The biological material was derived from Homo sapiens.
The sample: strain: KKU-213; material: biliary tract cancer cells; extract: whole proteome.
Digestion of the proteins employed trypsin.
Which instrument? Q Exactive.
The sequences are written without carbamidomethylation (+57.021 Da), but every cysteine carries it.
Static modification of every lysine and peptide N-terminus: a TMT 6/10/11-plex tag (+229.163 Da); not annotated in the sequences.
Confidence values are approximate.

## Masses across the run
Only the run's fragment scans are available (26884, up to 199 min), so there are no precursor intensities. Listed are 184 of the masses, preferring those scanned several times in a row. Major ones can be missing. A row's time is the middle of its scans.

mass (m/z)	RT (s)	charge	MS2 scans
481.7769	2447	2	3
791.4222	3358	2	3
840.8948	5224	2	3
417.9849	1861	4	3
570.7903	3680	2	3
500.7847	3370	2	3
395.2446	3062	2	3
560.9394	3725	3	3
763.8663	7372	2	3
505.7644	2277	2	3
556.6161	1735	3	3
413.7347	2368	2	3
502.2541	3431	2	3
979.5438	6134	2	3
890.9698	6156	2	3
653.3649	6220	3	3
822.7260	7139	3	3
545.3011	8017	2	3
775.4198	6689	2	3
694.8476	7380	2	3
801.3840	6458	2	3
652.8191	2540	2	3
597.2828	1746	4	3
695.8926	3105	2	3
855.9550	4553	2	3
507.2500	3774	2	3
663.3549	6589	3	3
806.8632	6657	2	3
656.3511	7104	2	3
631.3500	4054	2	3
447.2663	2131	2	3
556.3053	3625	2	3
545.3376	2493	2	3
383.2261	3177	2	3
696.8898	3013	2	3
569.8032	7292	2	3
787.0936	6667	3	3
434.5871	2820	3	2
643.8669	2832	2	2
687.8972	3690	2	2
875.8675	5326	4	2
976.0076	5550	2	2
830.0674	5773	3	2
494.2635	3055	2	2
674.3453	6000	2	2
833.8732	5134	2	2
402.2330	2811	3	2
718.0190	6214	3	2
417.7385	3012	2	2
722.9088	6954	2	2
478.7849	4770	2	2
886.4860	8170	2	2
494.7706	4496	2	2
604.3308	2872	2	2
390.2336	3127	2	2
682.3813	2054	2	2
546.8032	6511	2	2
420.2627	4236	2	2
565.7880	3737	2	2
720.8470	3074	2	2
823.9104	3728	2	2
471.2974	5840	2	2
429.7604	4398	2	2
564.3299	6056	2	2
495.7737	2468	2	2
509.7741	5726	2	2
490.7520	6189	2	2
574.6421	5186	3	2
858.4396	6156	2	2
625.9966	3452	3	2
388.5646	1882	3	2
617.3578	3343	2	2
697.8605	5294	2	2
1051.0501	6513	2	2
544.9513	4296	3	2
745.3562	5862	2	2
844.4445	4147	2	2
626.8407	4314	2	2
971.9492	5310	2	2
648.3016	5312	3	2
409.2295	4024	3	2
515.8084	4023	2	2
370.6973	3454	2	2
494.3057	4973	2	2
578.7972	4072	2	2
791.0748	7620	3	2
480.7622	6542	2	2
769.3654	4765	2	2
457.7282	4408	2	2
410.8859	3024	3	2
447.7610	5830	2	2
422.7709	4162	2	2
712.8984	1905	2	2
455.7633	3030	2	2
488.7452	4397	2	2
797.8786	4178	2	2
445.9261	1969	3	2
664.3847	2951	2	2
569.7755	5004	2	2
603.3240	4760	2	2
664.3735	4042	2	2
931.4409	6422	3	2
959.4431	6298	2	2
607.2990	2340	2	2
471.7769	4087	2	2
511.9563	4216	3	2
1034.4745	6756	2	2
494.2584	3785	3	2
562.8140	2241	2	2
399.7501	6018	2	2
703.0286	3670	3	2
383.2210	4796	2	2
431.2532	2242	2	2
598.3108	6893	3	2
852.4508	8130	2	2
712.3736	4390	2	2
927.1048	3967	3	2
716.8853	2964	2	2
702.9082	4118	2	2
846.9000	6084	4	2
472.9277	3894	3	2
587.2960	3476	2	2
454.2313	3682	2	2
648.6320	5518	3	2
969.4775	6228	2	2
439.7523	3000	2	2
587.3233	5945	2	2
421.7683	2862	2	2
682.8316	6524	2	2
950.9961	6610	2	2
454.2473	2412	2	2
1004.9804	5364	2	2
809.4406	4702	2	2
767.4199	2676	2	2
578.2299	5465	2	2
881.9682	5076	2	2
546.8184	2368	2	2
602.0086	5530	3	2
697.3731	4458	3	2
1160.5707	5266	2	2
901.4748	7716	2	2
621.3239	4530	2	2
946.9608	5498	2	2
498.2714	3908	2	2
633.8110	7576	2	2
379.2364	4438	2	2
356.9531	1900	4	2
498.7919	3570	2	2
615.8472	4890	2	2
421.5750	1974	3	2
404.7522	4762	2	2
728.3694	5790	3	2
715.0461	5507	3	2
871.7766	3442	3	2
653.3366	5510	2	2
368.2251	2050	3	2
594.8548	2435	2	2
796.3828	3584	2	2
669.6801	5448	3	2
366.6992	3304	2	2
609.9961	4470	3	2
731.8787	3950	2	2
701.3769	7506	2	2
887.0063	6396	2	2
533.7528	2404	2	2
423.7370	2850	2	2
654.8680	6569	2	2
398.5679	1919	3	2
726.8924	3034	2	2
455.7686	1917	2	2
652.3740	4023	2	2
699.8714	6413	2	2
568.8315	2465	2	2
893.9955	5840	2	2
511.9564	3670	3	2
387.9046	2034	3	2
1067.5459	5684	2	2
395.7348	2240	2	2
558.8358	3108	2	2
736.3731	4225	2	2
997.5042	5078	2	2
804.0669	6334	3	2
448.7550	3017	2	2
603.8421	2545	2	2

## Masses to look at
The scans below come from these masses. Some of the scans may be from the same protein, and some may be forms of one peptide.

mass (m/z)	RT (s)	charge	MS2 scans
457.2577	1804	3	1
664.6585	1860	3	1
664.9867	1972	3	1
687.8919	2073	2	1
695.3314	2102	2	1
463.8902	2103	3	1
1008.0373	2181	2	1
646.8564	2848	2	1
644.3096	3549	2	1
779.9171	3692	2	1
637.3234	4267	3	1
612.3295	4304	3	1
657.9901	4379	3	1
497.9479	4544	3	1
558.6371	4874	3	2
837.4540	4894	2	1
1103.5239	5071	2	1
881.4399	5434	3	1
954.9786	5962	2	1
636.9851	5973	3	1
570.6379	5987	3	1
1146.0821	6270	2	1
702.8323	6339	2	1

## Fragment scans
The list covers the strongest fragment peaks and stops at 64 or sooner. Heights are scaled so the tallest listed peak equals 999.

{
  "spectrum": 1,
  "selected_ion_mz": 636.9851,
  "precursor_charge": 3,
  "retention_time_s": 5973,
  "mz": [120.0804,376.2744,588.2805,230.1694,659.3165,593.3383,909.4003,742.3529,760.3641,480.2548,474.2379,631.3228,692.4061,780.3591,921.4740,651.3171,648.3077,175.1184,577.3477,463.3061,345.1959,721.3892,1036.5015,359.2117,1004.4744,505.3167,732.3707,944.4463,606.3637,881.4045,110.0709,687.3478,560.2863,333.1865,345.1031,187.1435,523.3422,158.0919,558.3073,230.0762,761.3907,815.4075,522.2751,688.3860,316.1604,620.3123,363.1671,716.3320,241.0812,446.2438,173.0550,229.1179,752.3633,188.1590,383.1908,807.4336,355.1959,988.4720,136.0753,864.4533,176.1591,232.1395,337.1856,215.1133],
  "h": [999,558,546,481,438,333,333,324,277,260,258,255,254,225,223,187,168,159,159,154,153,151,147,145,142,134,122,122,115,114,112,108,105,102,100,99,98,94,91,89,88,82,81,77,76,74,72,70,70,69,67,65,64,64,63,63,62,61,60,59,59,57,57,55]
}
Identified fragments: y(1) 175.1184, y(2) 232.1395, y(3) 333.1865, y(4) 480.2548, y(5) 593.3383, y(6) 692.4061, y(7) 807.4336, y(8) 864.4533, y(9) 921.4740, y(10) 1036.5015, b(1) 345.1959, b(2) 474.2379, b(3) 588.2805, b(4) 659.3165, b(5) 760.3641, b(7) 988.4720, y(1)-NH3 158.0919, y(2)-NH3 215.1133, y(3)-NH3 316.1604, b(5)-H2O 742.3529, a(2) 446.2438, a(3) 560.2863, a(4) 631.3228, a(5) 732.3707, internal DG 173.0550, internal LD 229.1179, internal DGG 230.0762, internal DGGD 345.1031, immonium F 120.0804, intact tag 230.1694
Proposed peptide: DENATLDGGDVLFTGR (firm, 99%)

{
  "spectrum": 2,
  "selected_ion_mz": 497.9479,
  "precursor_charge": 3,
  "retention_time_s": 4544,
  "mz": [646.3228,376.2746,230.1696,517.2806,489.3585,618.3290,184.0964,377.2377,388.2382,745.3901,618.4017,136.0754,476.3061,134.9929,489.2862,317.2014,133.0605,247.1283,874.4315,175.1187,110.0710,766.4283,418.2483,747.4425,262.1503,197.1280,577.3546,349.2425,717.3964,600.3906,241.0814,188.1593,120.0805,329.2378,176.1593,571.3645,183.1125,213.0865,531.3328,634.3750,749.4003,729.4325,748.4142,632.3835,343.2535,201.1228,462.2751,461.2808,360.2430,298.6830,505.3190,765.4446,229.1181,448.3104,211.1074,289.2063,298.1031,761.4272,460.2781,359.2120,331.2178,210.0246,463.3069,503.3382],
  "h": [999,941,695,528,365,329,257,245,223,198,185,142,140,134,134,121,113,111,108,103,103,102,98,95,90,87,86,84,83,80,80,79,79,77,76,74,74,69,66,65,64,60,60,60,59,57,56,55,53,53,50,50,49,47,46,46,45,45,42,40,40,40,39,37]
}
Identified fragments: y(1) 376.2746, y(2) 489.3585, y(3) 618.4017, y(4) 747.4425, b(1) 317.2014, b(2) 388.2382, b(3) 517.2806, b(4) 646.3228, b(5) 745.3901, b(6) 874.4315, y(3)-H2O 600.3906, y(4)-H2O 729.4325, a(1) 289.2063, a(2) 360.2430, a(3) 489.2862, a(4) 618.3290, a(5) 717.3964, internal EV-CO 201.1228, internal EV-H2O 211.1074, internal EV 229.1181, intact tag 230.1696
Proposed peptide: SAEEVEEIK (firm, 99%)

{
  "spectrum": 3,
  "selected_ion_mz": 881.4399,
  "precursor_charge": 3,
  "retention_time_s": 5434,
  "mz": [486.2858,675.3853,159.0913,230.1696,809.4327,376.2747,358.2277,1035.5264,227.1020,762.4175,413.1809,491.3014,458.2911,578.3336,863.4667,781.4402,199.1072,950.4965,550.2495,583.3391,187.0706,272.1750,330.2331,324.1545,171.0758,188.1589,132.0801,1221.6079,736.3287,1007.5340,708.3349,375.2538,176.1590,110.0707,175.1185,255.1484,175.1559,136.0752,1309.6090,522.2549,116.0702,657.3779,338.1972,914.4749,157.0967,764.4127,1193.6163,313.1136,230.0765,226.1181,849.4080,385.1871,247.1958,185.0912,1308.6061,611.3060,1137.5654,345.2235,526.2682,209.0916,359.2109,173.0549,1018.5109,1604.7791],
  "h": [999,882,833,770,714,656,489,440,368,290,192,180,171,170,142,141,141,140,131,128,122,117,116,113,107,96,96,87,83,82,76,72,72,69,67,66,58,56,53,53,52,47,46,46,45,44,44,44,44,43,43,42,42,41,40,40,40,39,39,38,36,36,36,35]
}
Identified fragments: y(1) 376.2747, y(2) 491.3014, y(3) 578.3336, y(4) 675.3853, y(4) 2+ 338.1972, y(5) 762.4175, y(6) 863.4667, y(7) 950.4965, y(11) 1308.6061, b(1) 358.2277, b(2) 486.2858, b(3) 583.3391, b(5) 809.4327, b(7) 1035.5264, b(8) 1221.6079, y(4)-H2O 657.3779, b(7)-NH3 1018.5109, a(1) 330.2331, a(2) 458.2911, a(5) 781.4402, a(7) 1007.5340, a(8) 1193.6163, internal SP-CO 157.0967, internal GD 173.0549, internal SP 185.0912, internal GE 187.0706, internal PE-CO 199.1072, internal PE-H2O 209.0916, internal QP 226.1181, internal PE 227.1020, internal GDG 230.0765, internal PPE 324.1545, internal PEW 413.1809, internal PEWI 526.2682, internal PPEPE 550.2495, internal PPEPEW 736.3287, immonium W 159.0913, intact tag 230.1696, y(11) M+1 1309.6090
Proposed peptide: QQPPEPEWIGDGESTSPSDK (firm, 99%)

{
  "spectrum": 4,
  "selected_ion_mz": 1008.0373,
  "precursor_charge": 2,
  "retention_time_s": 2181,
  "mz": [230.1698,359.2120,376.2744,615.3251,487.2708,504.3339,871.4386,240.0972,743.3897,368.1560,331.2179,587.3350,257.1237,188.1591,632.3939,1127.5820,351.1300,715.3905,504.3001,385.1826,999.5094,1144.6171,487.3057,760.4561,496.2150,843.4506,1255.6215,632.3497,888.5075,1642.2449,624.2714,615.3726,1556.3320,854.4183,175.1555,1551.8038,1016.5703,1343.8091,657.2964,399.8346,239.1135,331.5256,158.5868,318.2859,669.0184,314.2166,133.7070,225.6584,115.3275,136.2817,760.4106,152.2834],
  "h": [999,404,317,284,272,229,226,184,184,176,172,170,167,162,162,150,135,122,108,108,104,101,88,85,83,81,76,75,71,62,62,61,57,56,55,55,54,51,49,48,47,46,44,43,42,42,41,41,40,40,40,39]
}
Identified fragments: y(1) 376.2744, y(2) 504.3339, y(3) 632.3939, y(4) 760.4561, y(5) 888.5075, y(6) 1016.5703, y(7) 1144.6171, b(1) 359.2120, b(2) 487.2708, b(3) 615.3251, b(4) 743.3897, b(5) 871.4386, b(6) 999.5094, b(7) 1127.5820, b(8) 1255.6215, y(2)-NH3 487.3057, y(3)-NH3 615.3726, b(5)-NH3 854.4183, a(1) 331.2179, a(3) 587.3350, a(4) 715.3905, a(5) 843.4506, internal QQ 257.1237, internal QQQ 385.1826, intact tag 230.1698
Proposed peptide: EQQQQQQQQQQK (firm, 99%)

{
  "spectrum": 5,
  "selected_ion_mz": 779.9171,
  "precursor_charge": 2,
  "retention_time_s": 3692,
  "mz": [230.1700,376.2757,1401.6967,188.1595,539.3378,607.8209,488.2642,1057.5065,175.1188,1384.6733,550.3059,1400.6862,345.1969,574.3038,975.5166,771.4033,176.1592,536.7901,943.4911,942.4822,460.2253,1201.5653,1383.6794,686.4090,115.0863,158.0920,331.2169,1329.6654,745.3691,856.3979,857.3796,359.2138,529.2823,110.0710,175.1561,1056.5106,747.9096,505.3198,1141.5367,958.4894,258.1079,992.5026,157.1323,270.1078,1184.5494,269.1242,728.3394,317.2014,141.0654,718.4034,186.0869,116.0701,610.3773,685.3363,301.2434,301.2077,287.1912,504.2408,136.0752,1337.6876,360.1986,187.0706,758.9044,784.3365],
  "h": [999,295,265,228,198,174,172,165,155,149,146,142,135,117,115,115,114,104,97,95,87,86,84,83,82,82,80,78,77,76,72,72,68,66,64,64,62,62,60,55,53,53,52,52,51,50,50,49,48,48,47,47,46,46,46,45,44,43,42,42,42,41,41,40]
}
Identified fragments: y(1) 376.2757, y(2) 539.3378, y(3) 686.4090, y(6) 2+ 550.3059, y(7) 2+ 607.8209, b(1) 345.1969, b(2) 460.2253, b(4) 745.3691, b(4)-NH3 728.3394, b(5)-NH3 856.3979, a(1) 317.2014, prec-NH3 2+ 771.4033, immonium Y 136.0752, intact tag 230.1700
Proposed peptide: DDREQFYK (firm, 99%)

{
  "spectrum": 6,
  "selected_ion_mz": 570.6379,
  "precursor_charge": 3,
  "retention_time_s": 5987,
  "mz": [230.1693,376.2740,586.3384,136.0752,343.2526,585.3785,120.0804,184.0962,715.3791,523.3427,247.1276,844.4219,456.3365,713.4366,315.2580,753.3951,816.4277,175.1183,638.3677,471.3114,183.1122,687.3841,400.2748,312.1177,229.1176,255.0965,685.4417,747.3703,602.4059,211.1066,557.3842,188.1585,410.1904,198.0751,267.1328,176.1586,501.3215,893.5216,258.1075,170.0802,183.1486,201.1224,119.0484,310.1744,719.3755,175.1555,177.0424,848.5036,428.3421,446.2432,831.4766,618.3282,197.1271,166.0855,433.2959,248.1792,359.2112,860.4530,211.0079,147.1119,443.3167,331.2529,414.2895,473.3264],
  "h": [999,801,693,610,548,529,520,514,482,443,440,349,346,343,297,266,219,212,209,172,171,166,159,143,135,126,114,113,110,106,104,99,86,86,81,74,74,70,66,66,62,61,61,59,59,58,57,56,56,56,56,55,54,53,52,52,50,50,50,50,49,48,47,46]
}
Identified fragments: y(1) 376.2740, y(2) 523.3427, y(3) 638.3677, y(4) 753.3951, b(1) 343.2526, b(2) 400.2748, b(3) 471.3114, b(4) 586.3384, b(5) 715.3791, b(6) 844.4219, a(1) 315.2580, a(3) 443.3167, a(5) 687.3841, a(6) 816.4277, internal ID-CO 201.1224, internal ID 229.1176, immonium F 120.0804, intact tag 230.1693
Proposed peptide: IGADEEIDDFK (firm, 99%)

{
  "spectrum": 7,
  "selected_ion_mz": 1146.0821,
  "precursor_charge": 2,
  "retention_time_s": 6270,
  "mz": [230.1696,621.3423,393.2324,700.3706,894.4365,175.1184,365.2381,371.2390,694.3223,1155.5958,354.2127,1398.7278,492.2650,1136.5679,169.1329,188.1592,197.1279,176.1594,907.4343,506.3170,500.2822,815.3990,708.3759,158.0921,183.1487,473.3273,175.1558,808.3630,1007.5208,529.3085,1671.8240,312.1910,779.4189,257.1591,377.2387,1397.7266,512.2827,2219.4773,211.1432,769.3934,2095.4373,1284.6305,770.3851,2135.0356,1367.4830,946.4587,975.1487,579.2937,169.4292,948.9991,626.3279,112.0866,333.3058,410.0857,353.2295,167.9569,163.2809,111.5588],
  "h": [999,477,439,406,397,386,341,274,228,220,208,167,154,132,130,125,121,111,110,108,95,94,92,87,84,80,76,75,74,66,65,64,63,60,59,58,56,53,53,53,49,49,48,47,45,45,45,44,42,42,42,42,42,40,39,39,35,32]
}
Identified fragments: y(1) 175.1184, y(3) 371.2390, y(4) 500.2822, y(10) 1155.5958, y(11) 1284.6305, y(12) 1397.7266, b(1) 393.2324, b(2) 506.3170, b(3) 621.3423, b(4) 708.3759, b(5) 779.4189, b(6) 894.4365, b(7) 1007.5208, b(8) 1136.5679, y(1)-NH3 158.0921, y(2)-NH3 257.1591, y(3)-H2O 353.2295, y(3)-NH3 354.2127, a(1) 365.2381, internal PV-CO 169.1329, internal PI-CO 183.1487, internal PV 197.1279, internal PI 211.1432, internal PIT 312.1910, immonium R-NH3 112.0866, intact tag 230.1696
Proposed peptide: YIDSADLEPITSQEEPVR (firm, 99%)

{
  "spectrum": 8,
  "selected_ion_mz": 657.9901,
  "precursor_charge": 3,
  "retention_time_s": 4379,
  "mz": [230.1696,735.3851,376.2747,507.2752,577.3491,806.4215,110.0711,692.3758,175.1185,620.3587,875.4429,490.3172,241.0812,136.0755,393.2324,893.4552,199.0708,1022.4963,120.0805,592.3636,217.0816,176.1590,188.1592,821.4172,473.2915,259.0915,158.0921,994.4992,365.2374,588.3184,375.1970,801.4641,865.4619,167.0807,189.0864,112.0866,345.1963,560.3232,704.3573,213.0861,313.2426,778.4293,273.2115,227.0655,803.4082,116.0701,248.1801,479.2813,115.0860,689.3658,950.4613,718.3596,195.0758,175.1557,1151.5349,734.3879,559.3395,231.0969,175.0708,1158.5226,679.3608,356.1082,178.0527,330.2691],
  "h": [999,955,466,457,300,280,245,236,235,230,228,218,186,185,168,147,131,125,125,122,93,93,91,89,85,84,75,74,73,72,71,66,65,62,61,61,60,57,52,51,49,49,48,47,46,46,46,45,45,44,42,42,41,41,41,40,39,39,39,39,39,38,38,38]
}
Identified fragments: y(1) 376.2747, y(2) 490.3172, y(3) 577.3491, y(4) 692.3758, y(5) 821.4172, y(6) 950.4613, b(1) 393.2324, b(2) 507.2752, b(3) 620.3587, b(4) 735.3851, b(5) 806.4215, b(6) 893.4552, b(7) 1022.4963, b(8) 1151.5349, y(2)-NH3 473.2915, y(3)-H2O 559.3395, y(3)-NH3 560.3232, y(5)-H2O 803.4082, b(4)-NH3 718.3596, b(6)-H2O 875.4429, a(1) 365.2374, a(2) 479.2813, a(3) 592.3636, a(5) 778.4293, a(6) 865.4619, a(7) 994.4992, internal SE-CO 189.0864, internal SE-H2O 199.0708, internal SE 217.0816, internal EE-CO 231.0969, internal EE-H2O 241.0812, internal EE 259.0915, immonium Y 136.0755, intact tag 230.1696
Proposed peptide: YNLDASEEEDSNK (firm, 99%)

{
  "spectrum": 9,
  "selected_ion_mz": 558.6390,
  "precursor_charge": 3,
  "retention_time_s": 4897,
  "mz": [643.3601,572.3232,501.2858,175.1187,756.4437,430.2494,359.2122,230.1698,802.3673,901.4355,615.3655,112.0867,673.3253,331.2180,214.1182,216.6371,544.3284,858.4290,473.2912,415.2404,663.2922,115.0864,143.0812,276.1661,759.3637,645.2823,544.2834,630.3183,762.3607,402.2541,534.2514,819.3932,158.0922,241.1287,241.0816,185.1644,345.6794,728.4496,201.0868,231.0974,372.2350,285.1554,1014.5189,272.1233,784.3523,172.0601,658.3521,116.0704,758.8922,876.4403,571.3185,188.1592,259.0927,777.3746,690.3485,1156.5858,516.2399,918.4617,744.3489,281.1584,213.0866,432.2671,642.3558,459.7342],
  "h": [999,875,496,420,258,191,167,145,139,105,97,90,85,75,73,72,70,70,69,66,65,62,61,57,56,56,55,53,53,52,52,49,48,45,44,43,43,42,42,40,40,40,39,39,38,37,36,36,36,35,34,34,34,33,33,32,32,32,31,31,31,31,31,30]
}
Identified fragments: y(1) 175.1187, y(2) 331.2180, y(3) 432.2671, y(3) 2+ 216.6371, y(4) 2+ 281.1584, y(5) 690.3485, y(5) 2+ 345.6794, y(6) 819.3932, y(7) 918.4617, y(7) 2+ 459.7342, y(12) 2+ 658.3521, b(1) 359.2122, b(2) 430.2494, b(3) 501.2858, b(4) 572.3232, b(5) 643.3601, b(6) 756.4437, y(1)-NH3 158.0922, y(3)-NH3 415.2404, y(4)-NH3 544.2834, y(5)-NH3 673.3253, y(6)-NH3 802.3673, y(7)-NH3 901.4355, y(8)-NH3 1014.5189, y(10)-NH3 1156.5858, a(2) 402.2541, a(3) 473.2912, a(4) 544.3284, a(5) 615.3655, a(6) 728.4496, internal AA-CO 115.0864, internal AA 143.0812, internal ET-H2O 213.0866, internal AAA 214.1182, internal ET 231.0974, internal EE-H2O 241.0816, internal EE 259.0927, internal AAAA 285.1554, internal EETR 516.2399, immonium R-NH3 112.0867, intact tag 230.1698
Proposed peptide: EAAAALVEEETRR (firm, 99%)

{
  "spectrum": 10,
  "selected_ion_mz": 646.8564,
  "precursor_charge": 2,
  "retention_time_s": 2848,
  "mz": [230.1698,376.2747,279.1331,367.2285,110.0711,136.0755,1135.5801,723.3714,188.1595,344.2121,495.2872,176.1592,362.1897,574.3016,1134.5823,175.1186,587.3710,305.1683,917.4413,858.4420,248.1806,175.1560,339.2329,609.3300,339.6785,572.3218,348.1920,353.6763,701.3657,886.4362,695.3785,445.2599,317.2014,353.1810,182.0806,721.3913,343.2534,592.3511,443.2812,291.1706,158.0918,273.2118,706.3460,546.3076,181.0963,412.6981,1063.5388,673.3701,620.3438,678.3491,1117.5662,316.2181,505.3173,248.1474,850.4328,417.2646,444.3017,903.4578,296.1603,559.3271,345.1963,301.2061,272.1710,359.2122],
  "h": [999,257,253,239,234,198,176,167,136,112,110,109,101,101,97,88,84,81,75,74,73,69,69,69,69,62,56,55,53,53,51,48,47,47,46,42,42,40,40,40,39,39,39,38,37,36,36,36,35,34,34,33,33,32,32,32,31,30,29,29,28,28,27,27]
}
Identified fragments: y(1) 376.2747, y(2) 505.3173, y(3) 592.3511, y(4) 721.3913, y(5) 850.4328, b(1) 344.2121, b(2) 443.2812, b(3) 572.3218, b(4) 701.3657, b(6) 917.4413, a(1) 316.2181, a(4) 673.3701, intact tag 230.1698
Proposed peptide: NVEESEK (good, 90%)

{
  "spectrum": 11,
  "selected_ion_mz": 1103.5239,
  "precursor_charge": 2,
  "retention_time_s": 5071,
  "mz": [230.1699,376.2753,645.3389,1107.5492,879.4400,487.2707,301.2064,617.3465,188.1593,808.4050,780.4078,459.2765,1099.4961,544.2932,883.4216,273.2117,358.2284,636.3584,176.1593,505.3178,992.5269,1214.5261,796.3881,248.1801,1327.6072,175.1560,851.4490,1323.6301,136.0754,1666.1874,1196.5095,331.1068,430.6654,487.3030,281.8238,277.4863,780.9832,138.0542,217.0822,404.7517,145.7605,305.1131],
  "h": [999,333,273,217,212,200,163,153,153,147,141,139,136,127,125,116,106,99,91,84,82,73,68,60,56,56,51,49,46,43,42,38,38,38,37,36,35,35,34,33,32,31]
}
Identified fragments: y(1) 376.2753, y(2) 505.3178, y(3) 636.3584, y(4) 796.3881, y(5) 883.4216, y(7) 1099.4961, y(8) 1214.5261, y(9) 1327.6072, b(1) 301.2064, b(2) 358.2284, b(3) 487.2707, b(4) 544.2932, b(5) 645.3389, b(6) 808.4050, b(7) 879.4400, b(8) 992.5269, b(9) 1107.5492, b(11) 1323.6301, y(2)-H2O 487.3030, y(8)-H2O 1196.5095, a(1) 273.2117, a(3) 459.2765, a(5) 617.3465, a(6) 780.4078, a(7) 851.4490, internal SE 217.0822, immonium Y 136.0754, intact tag 230.1699
Proposed peptide: AGEGTYALDSESCMEK (firm, 99%)

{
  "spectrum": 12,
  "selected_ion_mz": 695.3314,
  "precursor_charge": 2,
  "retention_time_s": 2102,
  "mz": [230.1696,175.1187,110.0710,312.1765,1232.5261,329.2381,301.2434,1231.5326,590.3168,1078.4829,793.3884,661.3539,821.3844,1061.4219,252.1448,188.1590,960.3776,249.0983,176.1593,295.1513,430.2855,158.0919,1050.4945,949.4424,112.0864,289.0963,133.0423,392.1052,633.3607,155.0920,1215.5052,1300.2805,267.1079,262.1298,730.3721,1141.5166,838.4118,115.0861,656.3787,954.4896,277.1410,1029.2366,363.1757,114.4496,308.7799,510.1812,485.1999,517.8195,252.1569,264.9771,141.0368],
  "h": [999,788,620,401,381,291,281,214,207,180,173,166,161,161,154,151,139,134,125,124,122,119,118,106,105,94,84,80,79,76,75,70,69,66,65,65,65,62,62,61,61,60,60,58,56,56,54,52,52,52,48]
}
Identified fragments: y(1) 175.1187, y(2) 312.1765, y(7) 960.3776, y(8) 1061.4219, b(1) 329.2381, b(2) 430.2855, b(3) 590.3168, b(4) 661.3539, b(5) 821.3844, b(6) 949.4424, b(7) 1078.4829, y(1)-NH3 158.0919, y(2)-NH3 295.1513, a(1) 301.2434, a(4) 633.3607, a(5) 793.3884, a(7) 1050.4945, internal EH-H2O 249.0983, internal EH 267.1079, internal CQ 289.0963, internal CAC 392.1052, immonium H 110.0710, immonium R-NH3 112.0864, immonium C(cam) 133.0423, intact tag 230.1696
Proposed peptide: VTCACQEHR (firm, 99%)

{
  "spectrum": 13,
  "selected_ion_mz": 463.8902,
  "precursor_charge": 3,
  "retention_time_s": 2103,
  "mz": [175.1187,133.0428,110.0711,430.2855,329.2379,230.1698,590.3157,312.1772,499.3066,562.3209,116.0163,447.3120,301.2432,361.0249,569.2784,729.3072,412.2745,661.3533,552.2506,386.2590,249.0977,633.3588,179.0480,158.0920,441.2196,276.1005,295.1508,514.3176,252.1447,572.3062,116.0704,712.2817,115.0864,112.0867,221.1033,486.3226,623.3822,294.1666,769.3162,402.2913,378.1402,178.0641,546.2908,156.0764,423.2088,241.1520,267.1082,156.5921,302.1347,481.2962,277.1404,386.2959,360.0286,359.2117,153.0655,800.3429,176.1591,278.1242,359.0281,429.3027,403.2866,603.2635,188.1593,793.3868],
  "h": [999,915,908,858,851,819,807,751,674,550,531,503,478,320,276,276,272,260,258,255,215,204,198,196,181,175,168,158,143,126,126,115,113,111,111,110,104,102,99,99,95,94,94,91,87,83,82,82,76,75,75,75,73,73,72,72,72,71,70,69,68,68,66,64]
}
Same neutral mass as scan 12, in a different charge state and at about the same time. The peaks in common include scan 12's b(1), b(2), b(3), b(4), y(1) and y(2).
Identified fragments: y(1) 175.1187, y(2) 312.1772, y(2) 2+ 156.5921, y(3) 441.2196, y(4) 569.2784, y(5) 729.3072, y(6) 800.3429, b(1) 329.2379, b(2) 430.2855, b(3) 590.3157, b(4) 661.3533, y(1)-NH3 158.0920, y(2)-H2O 294.1666, y(2)-NH3 295.1508, y(3)-H2O 423.2088, y(4)-NH3 552.2506, y(5)-NH3 712.2817, b(2)-H2O 412.2745, b(3)-H2O 572.3062, a(1) 301.2432, a(2) 402.2913, a(3) 562.3209, a(4) 633.3588, internal EH-H2O 249.0977, internal EH 267.1082, immonium H 110.0711, immonium R-NH3 112.0867, immonium C(cam) 133.0428, intact tag 230.1698
Proposed peptide: VTCACQEHR (firm, 99%)

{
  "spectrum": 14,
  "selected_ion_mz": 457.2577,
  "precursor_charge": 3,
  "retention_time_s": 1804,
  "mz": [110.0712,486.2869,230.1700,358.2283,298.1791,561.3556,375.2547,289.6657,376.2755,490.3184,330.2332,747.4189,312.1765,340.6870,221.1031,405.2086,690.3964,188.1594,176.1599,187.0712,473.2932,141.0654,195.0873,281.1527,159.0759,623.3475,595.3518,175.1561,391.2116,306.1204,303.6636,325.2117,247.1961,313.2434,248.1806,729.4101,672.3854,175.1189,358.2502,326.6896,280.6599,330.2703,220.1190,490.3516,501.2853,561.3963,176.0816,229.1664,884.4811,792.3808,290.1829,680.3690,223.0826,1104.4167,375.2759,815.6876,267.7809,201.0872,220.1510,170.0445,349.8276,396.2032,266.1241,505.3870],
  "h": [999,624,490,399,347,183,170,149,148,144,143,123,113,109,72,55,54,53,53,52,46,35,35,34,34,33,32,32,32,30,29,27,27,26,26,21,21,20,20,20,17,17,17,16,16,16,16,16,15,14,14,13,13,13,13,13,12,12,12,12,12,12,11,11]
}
Identified fragments: y(1) 376.2755, y(2) 490.3184, y(3) 561.3556, y(4) 690.3964, y(5) 747.4189, y(6) 884.4811, b(1) 358.2283, b(2) 486.2869, b(3) 623.3475, b(3) 2+ 312.1765, b(4) 680.3690, b(4) 2+ 340.6870, b(5) 2+ 405.2086, y(2)-NH3 473.2932, y(4)-H2O 672.3854, y(5)-H2O 729.4101, b(3)-NH3 2+ 303.6636, b(5)-NH3 792.3808, b(5)-H2O 2+ 396.2032, a(1) 330.2332, a(3) 595.3518, internal GE-CO 159.0759, internal GE 187.0712, internal HG 195.0873, internal EA 201.0872, internal QH 266.1241, immonium H 110.0712, intact tag 230.1700
Proposed peptide: QQHGEANK (firm, 99%)

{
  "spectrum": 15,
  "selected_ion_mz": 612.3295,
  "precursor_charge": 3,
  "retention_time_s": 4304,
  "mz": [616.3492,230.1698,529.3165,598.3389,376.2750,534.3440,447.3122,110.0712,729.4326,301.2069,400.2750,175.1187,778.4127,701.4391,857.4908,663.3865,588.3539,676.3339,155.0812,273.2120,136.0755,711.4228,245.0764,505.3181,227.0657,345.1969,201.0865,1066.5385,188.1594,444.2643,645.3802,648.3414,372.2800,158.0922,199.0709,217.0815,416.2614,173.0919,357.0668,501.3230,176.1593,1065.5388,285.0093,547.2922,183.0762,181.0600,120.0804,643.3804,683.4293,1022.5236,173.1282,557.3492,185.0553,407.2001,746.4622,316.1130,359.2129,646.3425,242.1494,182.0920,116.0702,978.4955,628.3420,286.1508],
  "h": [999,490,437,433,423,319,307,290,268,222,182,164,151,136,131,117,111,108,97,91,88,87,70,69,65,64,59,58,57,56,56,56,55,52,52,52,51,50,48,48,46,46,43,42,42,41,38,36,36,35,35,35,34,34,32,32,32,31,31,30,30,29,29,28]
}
Identified fragments: y(1) 376.2750, y(2) 447.3122, y(3) 534.3440, y(4) 663.3865, y(5) 778.4127, y(7) 978.4955, b(1) 301.2069, b(2) 400.2750, b(3) 529.3165, b(4) 616.3492, b(5) 729.4326, b(6) 857.4908, y(4)-H2O 645.3802, b(4)-H2O 598.3389, b(5)-H2O 711.4228, a(1) 273.2120, a(2) 372.2800, a(3) 501.3230, a(4) 588.3539, a(5) 701.4391, internal AE-CO 173.0919, internal AE-H2O 183.0762, internal ES-H2O 199.0709, internal AE 201.0865, internal ES 217.0815, internal ED-H2O 227.0657, internal IQ 242.1494, internal ED 245.0764, internal AED 316.1130, intact tag 230.1698
Proposed peptide: AVESIQAEDESAK (firm, 99%)

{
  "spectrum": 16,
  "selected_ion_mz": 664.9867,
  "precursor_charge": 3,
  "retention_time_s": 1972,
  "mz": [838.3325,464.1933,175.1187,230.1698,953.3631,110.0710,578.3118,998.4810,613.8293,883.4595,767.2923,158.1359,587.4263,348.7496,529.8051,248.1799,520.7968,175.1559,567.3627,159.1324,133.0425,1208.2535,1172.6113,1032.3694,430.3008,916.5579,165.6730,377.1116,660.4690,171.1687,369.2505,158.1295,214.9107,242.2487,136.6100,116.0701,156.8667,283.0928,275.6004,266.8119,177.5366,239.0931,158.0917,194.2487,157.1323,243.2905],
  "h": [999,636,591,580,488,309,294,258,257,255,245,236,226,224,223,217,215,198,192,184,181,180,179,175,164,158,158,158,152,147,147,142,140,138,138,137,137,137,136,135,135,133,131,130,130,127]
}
Identified fragments: y(1) 175.1187, y(3) 464.1933, y(6) 767.2923, y(7) 838.3325, y(8) 953.3631, b(1) 587.4263, b(6) 2+ 520.7968, b(7) 2+ 578.3118, b(8) 2+ 613.8293, y(1)-NH3 158.0917, internal TDC 377.1116, immonium H 110.0710, immonium C(cam) 133.0425, intact tag 230.1698
Proposed peptide: KHGGSDN(+0.98)ASTDCER (good, 85%)

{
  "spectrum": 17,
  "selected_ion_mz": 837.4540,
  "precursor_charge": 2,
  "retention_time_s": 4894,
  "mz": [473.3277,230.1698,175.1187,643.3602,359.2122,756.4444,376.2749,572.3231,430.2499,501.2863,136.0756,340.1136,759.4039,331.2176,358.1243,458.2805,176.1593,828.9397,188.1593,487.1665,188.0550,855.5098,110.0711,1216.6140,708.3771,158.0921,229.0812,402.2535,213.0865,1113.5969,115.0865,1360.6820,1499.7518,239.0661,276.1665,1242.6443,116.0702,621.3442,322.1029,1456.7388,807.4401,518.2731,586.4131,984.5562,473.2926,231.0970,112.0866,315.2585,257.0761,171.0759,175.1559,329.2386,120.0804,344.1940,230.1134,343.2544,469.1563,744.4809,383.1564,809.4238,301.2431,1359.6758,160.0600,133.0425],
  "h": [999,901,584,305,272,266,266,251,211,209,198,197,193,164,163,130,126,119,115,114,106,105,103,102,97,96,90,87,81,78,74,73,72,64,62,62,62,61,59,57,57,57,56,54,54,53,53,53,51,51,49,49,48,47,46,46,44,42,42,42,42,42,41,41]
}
The same neutral mass as scan 9, in a different charge state and at about the same time. Recurring here: scan 9's b(1), b(2), b(3), b(4), b(5), b(6), y(1) and y(2).
Identified fragments: y(1) 175.1187, y(2) 331.2176, b(1) 359.2122, b(2) 430.2499, b(3) 501.2863, b(4) 572.3231, b(5) 643.3602, b(6) 756.4444, b(7) 855.5098, b(8) 984.5562, b(9) 1113.5969, b(10) 1242.6443, y(1)-NH3 158.0921, a(2) 402.2535, a(3) 473.2926, prec-NH3 2+ 828.9397, immonium R-NH3 112.0866, intact tag 230.1698
Proposed peptide: EAAAALVEEETRR (firm, 99%)

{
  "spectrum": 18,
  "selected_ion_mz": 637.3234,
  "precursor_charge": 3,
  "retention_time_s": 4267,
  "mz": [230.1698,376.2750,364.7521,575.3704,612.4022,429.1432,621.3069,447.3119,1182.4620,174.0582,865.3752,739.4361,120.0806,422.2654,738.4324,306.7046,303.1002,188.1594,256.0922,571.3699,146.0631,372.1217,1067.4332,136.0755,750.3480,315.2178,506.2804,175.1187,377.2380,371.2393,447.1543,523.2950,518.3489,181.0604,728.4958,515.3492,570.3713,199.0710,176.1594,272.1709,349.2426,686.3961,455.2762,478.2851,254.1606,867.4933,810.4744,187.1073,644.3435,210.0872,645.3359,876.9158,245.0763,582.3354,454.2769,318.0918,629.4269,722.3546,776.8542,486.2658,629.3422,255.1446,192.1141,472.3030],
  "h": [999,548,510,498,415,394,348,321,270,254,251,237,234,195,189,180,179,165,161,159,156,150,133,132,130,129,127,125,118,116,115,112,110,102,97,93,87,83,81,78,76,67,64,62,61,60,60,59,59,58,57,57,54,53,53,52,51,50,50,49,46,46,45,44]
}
Identified fragments: y(1) 376.2750, y(3) 629.4269, y(3) 2+ 315.2178, y(4) 728.4958, y(4) 2+ 364.7521, y(5) 2+ 422.2654, y(7) 2+ 523.2950, b(1) 377.2380, b(2) 506.2804, b(3) 621.3069, b(4) 750.3480, b(5) 865.3752, b(7) 1067.4332, b(8) 1182.4620, y(2)-NH3 515.3492, y(3)-NH3 612.4022, y(3)-NH3 2+ 306.7046, a(1) 349.2426, a(2) 478.2851, a(4) 722.3546, internal ED 245.0763, internal PR 254.1606, internal DSD 318.0918, immonium F 120.0806, intact tag 230.1698
Proposed peptide: FEDEDSDDVPRK (firm, 99%)

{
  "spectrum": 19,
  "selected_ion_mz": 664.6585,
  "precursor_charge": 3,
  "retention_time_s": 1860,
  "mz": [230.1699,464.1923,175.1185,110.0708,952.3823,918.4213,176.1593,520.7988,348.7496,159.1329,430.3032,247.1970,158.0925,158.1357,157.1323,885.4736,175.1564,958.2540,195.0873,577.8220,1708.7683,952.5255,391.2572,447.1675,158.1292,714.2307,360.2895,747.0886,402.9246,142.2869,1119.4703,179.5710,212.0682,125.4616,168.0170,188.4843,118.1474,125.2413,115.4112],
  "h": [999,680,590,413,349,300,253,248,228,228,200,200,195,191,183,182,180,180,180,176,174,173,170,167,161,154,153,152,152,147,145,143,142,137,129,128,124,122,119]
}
Compared with scan 16, the neutral mass is about 0.98 Da lighter. The peaks in common include that scan's b(6) 2+, y(1) and y(3). Shifted by that mass, divided by the ion's charge: scan 16's b(7) 2+ to 577.8220, y(8) to 952.3823.
Identified fragments: y(1) 175.1185, y(3) 464.1923, y(8) 952.3823, b(3) 2+ 391.2572, b(6) 2+ 520.7988, b(7) 2+ 577.8220, y(1)-NH3 158.0925, y(3)-NH3 447.1675, immonium H 110.0708, intact tag 230.1699
Proposed peptide: KHGGSDNASTDCER (good, 90%)

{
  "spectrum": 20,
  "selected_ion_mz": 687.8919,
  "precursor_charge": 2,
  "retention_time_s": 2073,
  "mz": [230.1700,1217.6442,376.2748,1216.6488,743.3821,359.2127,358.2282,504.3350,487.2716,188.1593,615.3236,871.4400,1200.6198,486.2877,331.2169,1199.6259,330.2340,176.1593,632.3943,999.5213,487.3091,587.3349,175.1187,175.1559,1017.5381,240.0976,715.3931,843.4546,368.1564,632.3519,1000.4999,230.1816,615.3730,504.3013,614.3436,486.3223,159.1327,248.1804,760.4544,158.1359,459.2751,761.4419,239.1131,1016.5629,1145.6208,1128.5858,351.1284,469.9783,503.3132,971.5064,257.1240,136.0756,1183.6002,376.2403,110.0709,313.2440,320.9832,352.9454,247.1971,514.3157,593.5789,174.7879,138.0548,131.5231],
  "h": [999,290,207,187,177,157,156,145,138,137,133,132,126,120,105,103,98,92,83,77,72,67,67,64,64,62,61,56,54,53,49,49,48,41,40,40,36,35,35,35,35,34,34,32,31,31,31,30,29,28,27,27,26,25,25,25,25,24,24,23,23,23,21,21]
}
Identified fragments: y(1) 376.2748, y(2) 504.3350, y(3) 632.3943, y(4) 761.4419, y(6) 1017.5381, b(1) 358.2282, b(2) 486.2877, b(3) 614.3436, b(4) 743.3821, b(5) 871.4400, b(6) 999.5213, y(2)-H2O 486.3223, y(2)-NH3 487.3091, y(3)-NH3 615.3730, a(1) 330.2340, a(4) 715.3931, a(5) 843.4546, a(6) 971.5064, intact tag 230.1700
Proposed peptide: QQQQ(+0.98)QQK (tentative, 45%); or QQ(+0.98)QQQQK (speculative, 25%); or QQQ(+0.98)QQQK (speculative, 15%); or Q(+0.98)QQQQQK (speculative, 15%)
The site of the modification is ambiguous.

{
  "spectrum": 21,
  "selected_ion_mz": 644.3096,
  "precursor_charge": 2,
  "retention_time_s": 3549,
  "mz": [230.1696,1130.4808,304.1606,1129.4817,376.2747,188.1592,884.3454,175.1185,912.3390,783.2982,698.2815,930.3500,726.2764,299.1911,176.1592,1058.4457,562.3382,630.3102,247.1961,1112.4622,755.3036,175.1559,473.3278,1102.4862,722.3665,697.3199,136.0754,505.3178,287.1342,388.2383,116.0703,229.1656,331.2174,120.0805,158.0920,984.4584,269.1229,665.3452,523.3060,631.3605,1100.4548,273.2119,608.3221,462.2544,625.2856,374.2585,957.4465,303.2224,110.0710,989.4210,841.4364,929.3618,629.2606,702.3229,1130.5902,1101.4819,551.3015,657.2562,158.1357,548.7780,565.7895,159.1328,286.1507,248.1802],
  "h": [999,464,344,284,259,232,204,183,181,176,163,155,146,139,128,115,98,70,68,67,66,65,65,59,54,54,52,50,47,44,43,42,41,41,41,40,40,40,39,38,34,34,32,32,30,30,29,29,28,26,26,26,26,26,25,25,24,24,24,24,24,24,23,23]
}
Identified fragments: y(1) 175.1185, y(2) 304.1606, b(1) 331.2174, b(2) 388.2383, b(3) 551.3015, b(4) 608.3221, b(5) 665.3452, b(6) 722.3665, b(8) 984.4584, y(1)-NH3 158.0920, y(2)-H2O 286.1507, y(2)-NH3 287.1342, a(1) 303.2224, a(3) 523.3060, immonium F 120.0805, immonium Y 136.0754, intact tag 230.1696
Proposed peptide: TGYGGGFN(+0.98)ER (firm, 99%)

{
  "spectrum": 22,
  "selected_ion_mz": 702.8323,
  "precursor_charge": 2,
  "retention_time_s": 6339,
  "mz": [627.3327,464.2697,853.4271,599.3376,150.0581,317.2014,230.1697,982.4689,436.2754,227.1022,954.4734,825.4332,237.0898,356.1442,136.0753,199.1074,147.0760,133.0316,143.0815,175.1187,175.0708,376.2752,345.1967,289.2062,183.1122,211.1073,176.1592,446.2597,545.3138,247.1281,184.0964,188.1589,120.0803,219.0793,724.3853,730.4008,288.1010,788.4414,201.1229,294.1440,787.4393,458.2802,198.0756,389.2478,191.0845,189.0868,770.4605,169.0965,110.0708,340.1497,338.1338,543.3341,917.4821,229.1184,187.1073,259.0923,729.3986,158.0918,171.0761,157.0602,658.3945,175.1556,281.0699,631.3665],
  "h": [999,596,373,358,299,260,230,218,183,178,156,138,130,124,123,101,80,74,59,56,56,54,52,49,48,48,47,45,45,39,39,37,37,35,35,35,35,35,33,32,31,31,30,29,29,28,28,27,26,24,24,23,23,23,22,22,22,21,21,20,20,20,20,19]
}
Identified fragments: -
Proposed peptide: not identified

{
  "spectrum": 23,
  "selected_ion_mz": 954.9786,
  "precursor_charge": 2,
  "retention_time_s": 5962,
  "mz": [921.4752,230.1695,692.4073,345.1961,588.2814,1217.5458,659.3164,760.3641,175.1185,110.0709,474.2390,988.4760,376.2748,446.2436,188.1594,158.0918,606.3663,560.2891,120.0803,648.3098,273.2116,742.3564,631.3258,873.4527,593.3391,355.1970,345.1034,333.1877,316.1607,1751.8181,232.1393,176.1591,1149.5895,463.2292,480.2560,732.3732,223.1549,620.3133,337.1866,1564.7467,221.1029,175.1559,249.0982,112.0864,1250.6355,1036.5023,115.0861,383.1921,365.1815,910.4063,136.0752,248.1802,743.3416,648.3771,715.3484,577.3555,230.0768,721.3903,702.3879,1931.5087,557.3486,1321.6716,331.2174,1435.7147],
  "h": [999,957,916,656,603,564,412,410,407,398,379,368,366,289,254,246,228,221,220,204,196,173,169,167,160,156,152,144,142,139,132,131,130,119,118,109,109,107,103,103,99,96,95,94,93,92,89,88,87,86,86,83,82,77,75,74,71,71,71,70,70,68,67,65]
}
Same neutral mass as scan 1, in a different charge state and at about the same time. The peaks in common include that scan's y(1), y(2), y(3), y(4), y(5), y(6), y(9) and y(10).
Identified fragments: y(1) 175.1185, y(2) 232.1393, y(3) 333.1877, y(4) 480.2560, y(5) 593.3391, y(6) 692.4073, y(9) 921.4752, y(10) 1036.5023, y(11) 1149.5895, y(12) 1250.6355, y(13) 1321.6716, y(14) 1435.7147, y(15) 1564.7467, b(1) 345.1961, b(2) 474.2390, b(3) 588.2814, b(4) 659.3164, b(5) 760.3641, b(6) 873.4527, b(7) 988.4760, b(10) 1217.5458, y(1)-NH3 158.0918, y(3)-NH3 316.1607, y(4)-NH3 463.2292, b(5)-H2O 742.3564, b(5)-NH3 743.3416, a(2) 446.2436, a(3) 560.2891, a(4) 631.3258, a(5) 732.3732, internal DGG 230.0768, internal DGGD 345.1034, immonium R-NH3 112.0864, immonium F 120.0803, intact tag 230.1695
Proposed peptide: DENATLDGGDVLFTGR (firm, 99%)

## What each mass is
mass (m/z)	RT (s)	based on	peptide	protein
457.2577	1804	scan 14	QQHGEANK	BCAS2
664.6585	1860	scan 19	KHGGSDNASTDCER	NRDC
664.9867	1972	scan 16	KHGGSDN(+0.98)ASTDCER	NRDC
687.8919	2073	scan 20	QQQQ(+0.98)QQK (site uncertain)	ABCF1 (or a close relative)
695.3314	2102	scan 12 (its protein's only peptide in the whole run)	VTCACQEHR	RAB34 (rests on one peptide)
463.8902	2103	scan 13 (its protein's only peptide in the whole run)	VTCACQEHR	RAB34 (rests on one peptide)
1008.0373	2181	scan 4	EQQQQQQQQQQK	ABCF1 (or a close relative)
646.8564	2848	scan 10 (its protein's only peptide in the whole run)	NVEESEK	ZNF106 (rests on one peptide)
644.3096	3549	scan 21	TGYGGGFN(+0.98)ER	ZRANB2
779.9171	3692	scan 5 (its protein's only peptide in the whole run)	DDREQFYK	UBE2G2 (rests on one peptide)
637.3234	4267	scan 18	FEDEDSDDVPRK	RBM25
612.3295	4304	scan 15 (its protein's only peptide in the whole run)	AVESIQAEDESAK	MAEA (rests on one peptide)
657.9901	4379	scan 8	YNLDASEEEDSNK	ZRANB2
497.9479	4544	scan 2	SAEEVEEIK	PPIL4
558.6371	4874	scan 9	EAAAALVEEETRR	BCAS2
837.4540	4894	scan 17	EAAAALVEEETRR	BCAS2
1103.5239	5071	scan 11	AGEGTYALDSESCMEK	PES1
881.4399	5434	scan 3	QQPPEPEWIGDGESTSPSDK	ABCF1
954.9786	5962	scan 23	DENATLDGGDVLFTGR	DDAH1
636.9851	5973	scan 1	DENATLDGGDVLFTGR	DDAH1
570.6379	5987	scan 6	IGADEEIDDFK	PPIL4
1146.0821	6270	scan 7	YIDSADLEPITSQEEPVR	CTPS1
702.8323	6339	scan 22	not assigned	-

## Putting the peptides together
- Scans 2 and 6: 2 peptides of Peptidyl-prolyl cis-trans isomerase-like 4 (PPIL4, Q8WUA2). These scans cover residues 191-201 and 204-212 of its 492 residues.
- Scans 3, 4 and 20: 3 peptides of ATP-binding cassette sub-family F member 1 (ABCF1, Q8NE71). These scans cover residues 7-26 and 63-74 of its 845 residues. 2 of the peptides could also come from a close relative.
- Scans 8 and 21: 2 peptides of Zinc finger Ran-binding domain-containing protein 2 (ZRANB2, O95218). These scans cover residues 100-109 and 183-195 of its 330 residues.
- Scans 9, 14 and 17: 2 peptides of Pre-mRNA-splicing factor SPF27 (BCAS2, O75934). These scans cover residues 30-42 and 211-218 of its 225 residues.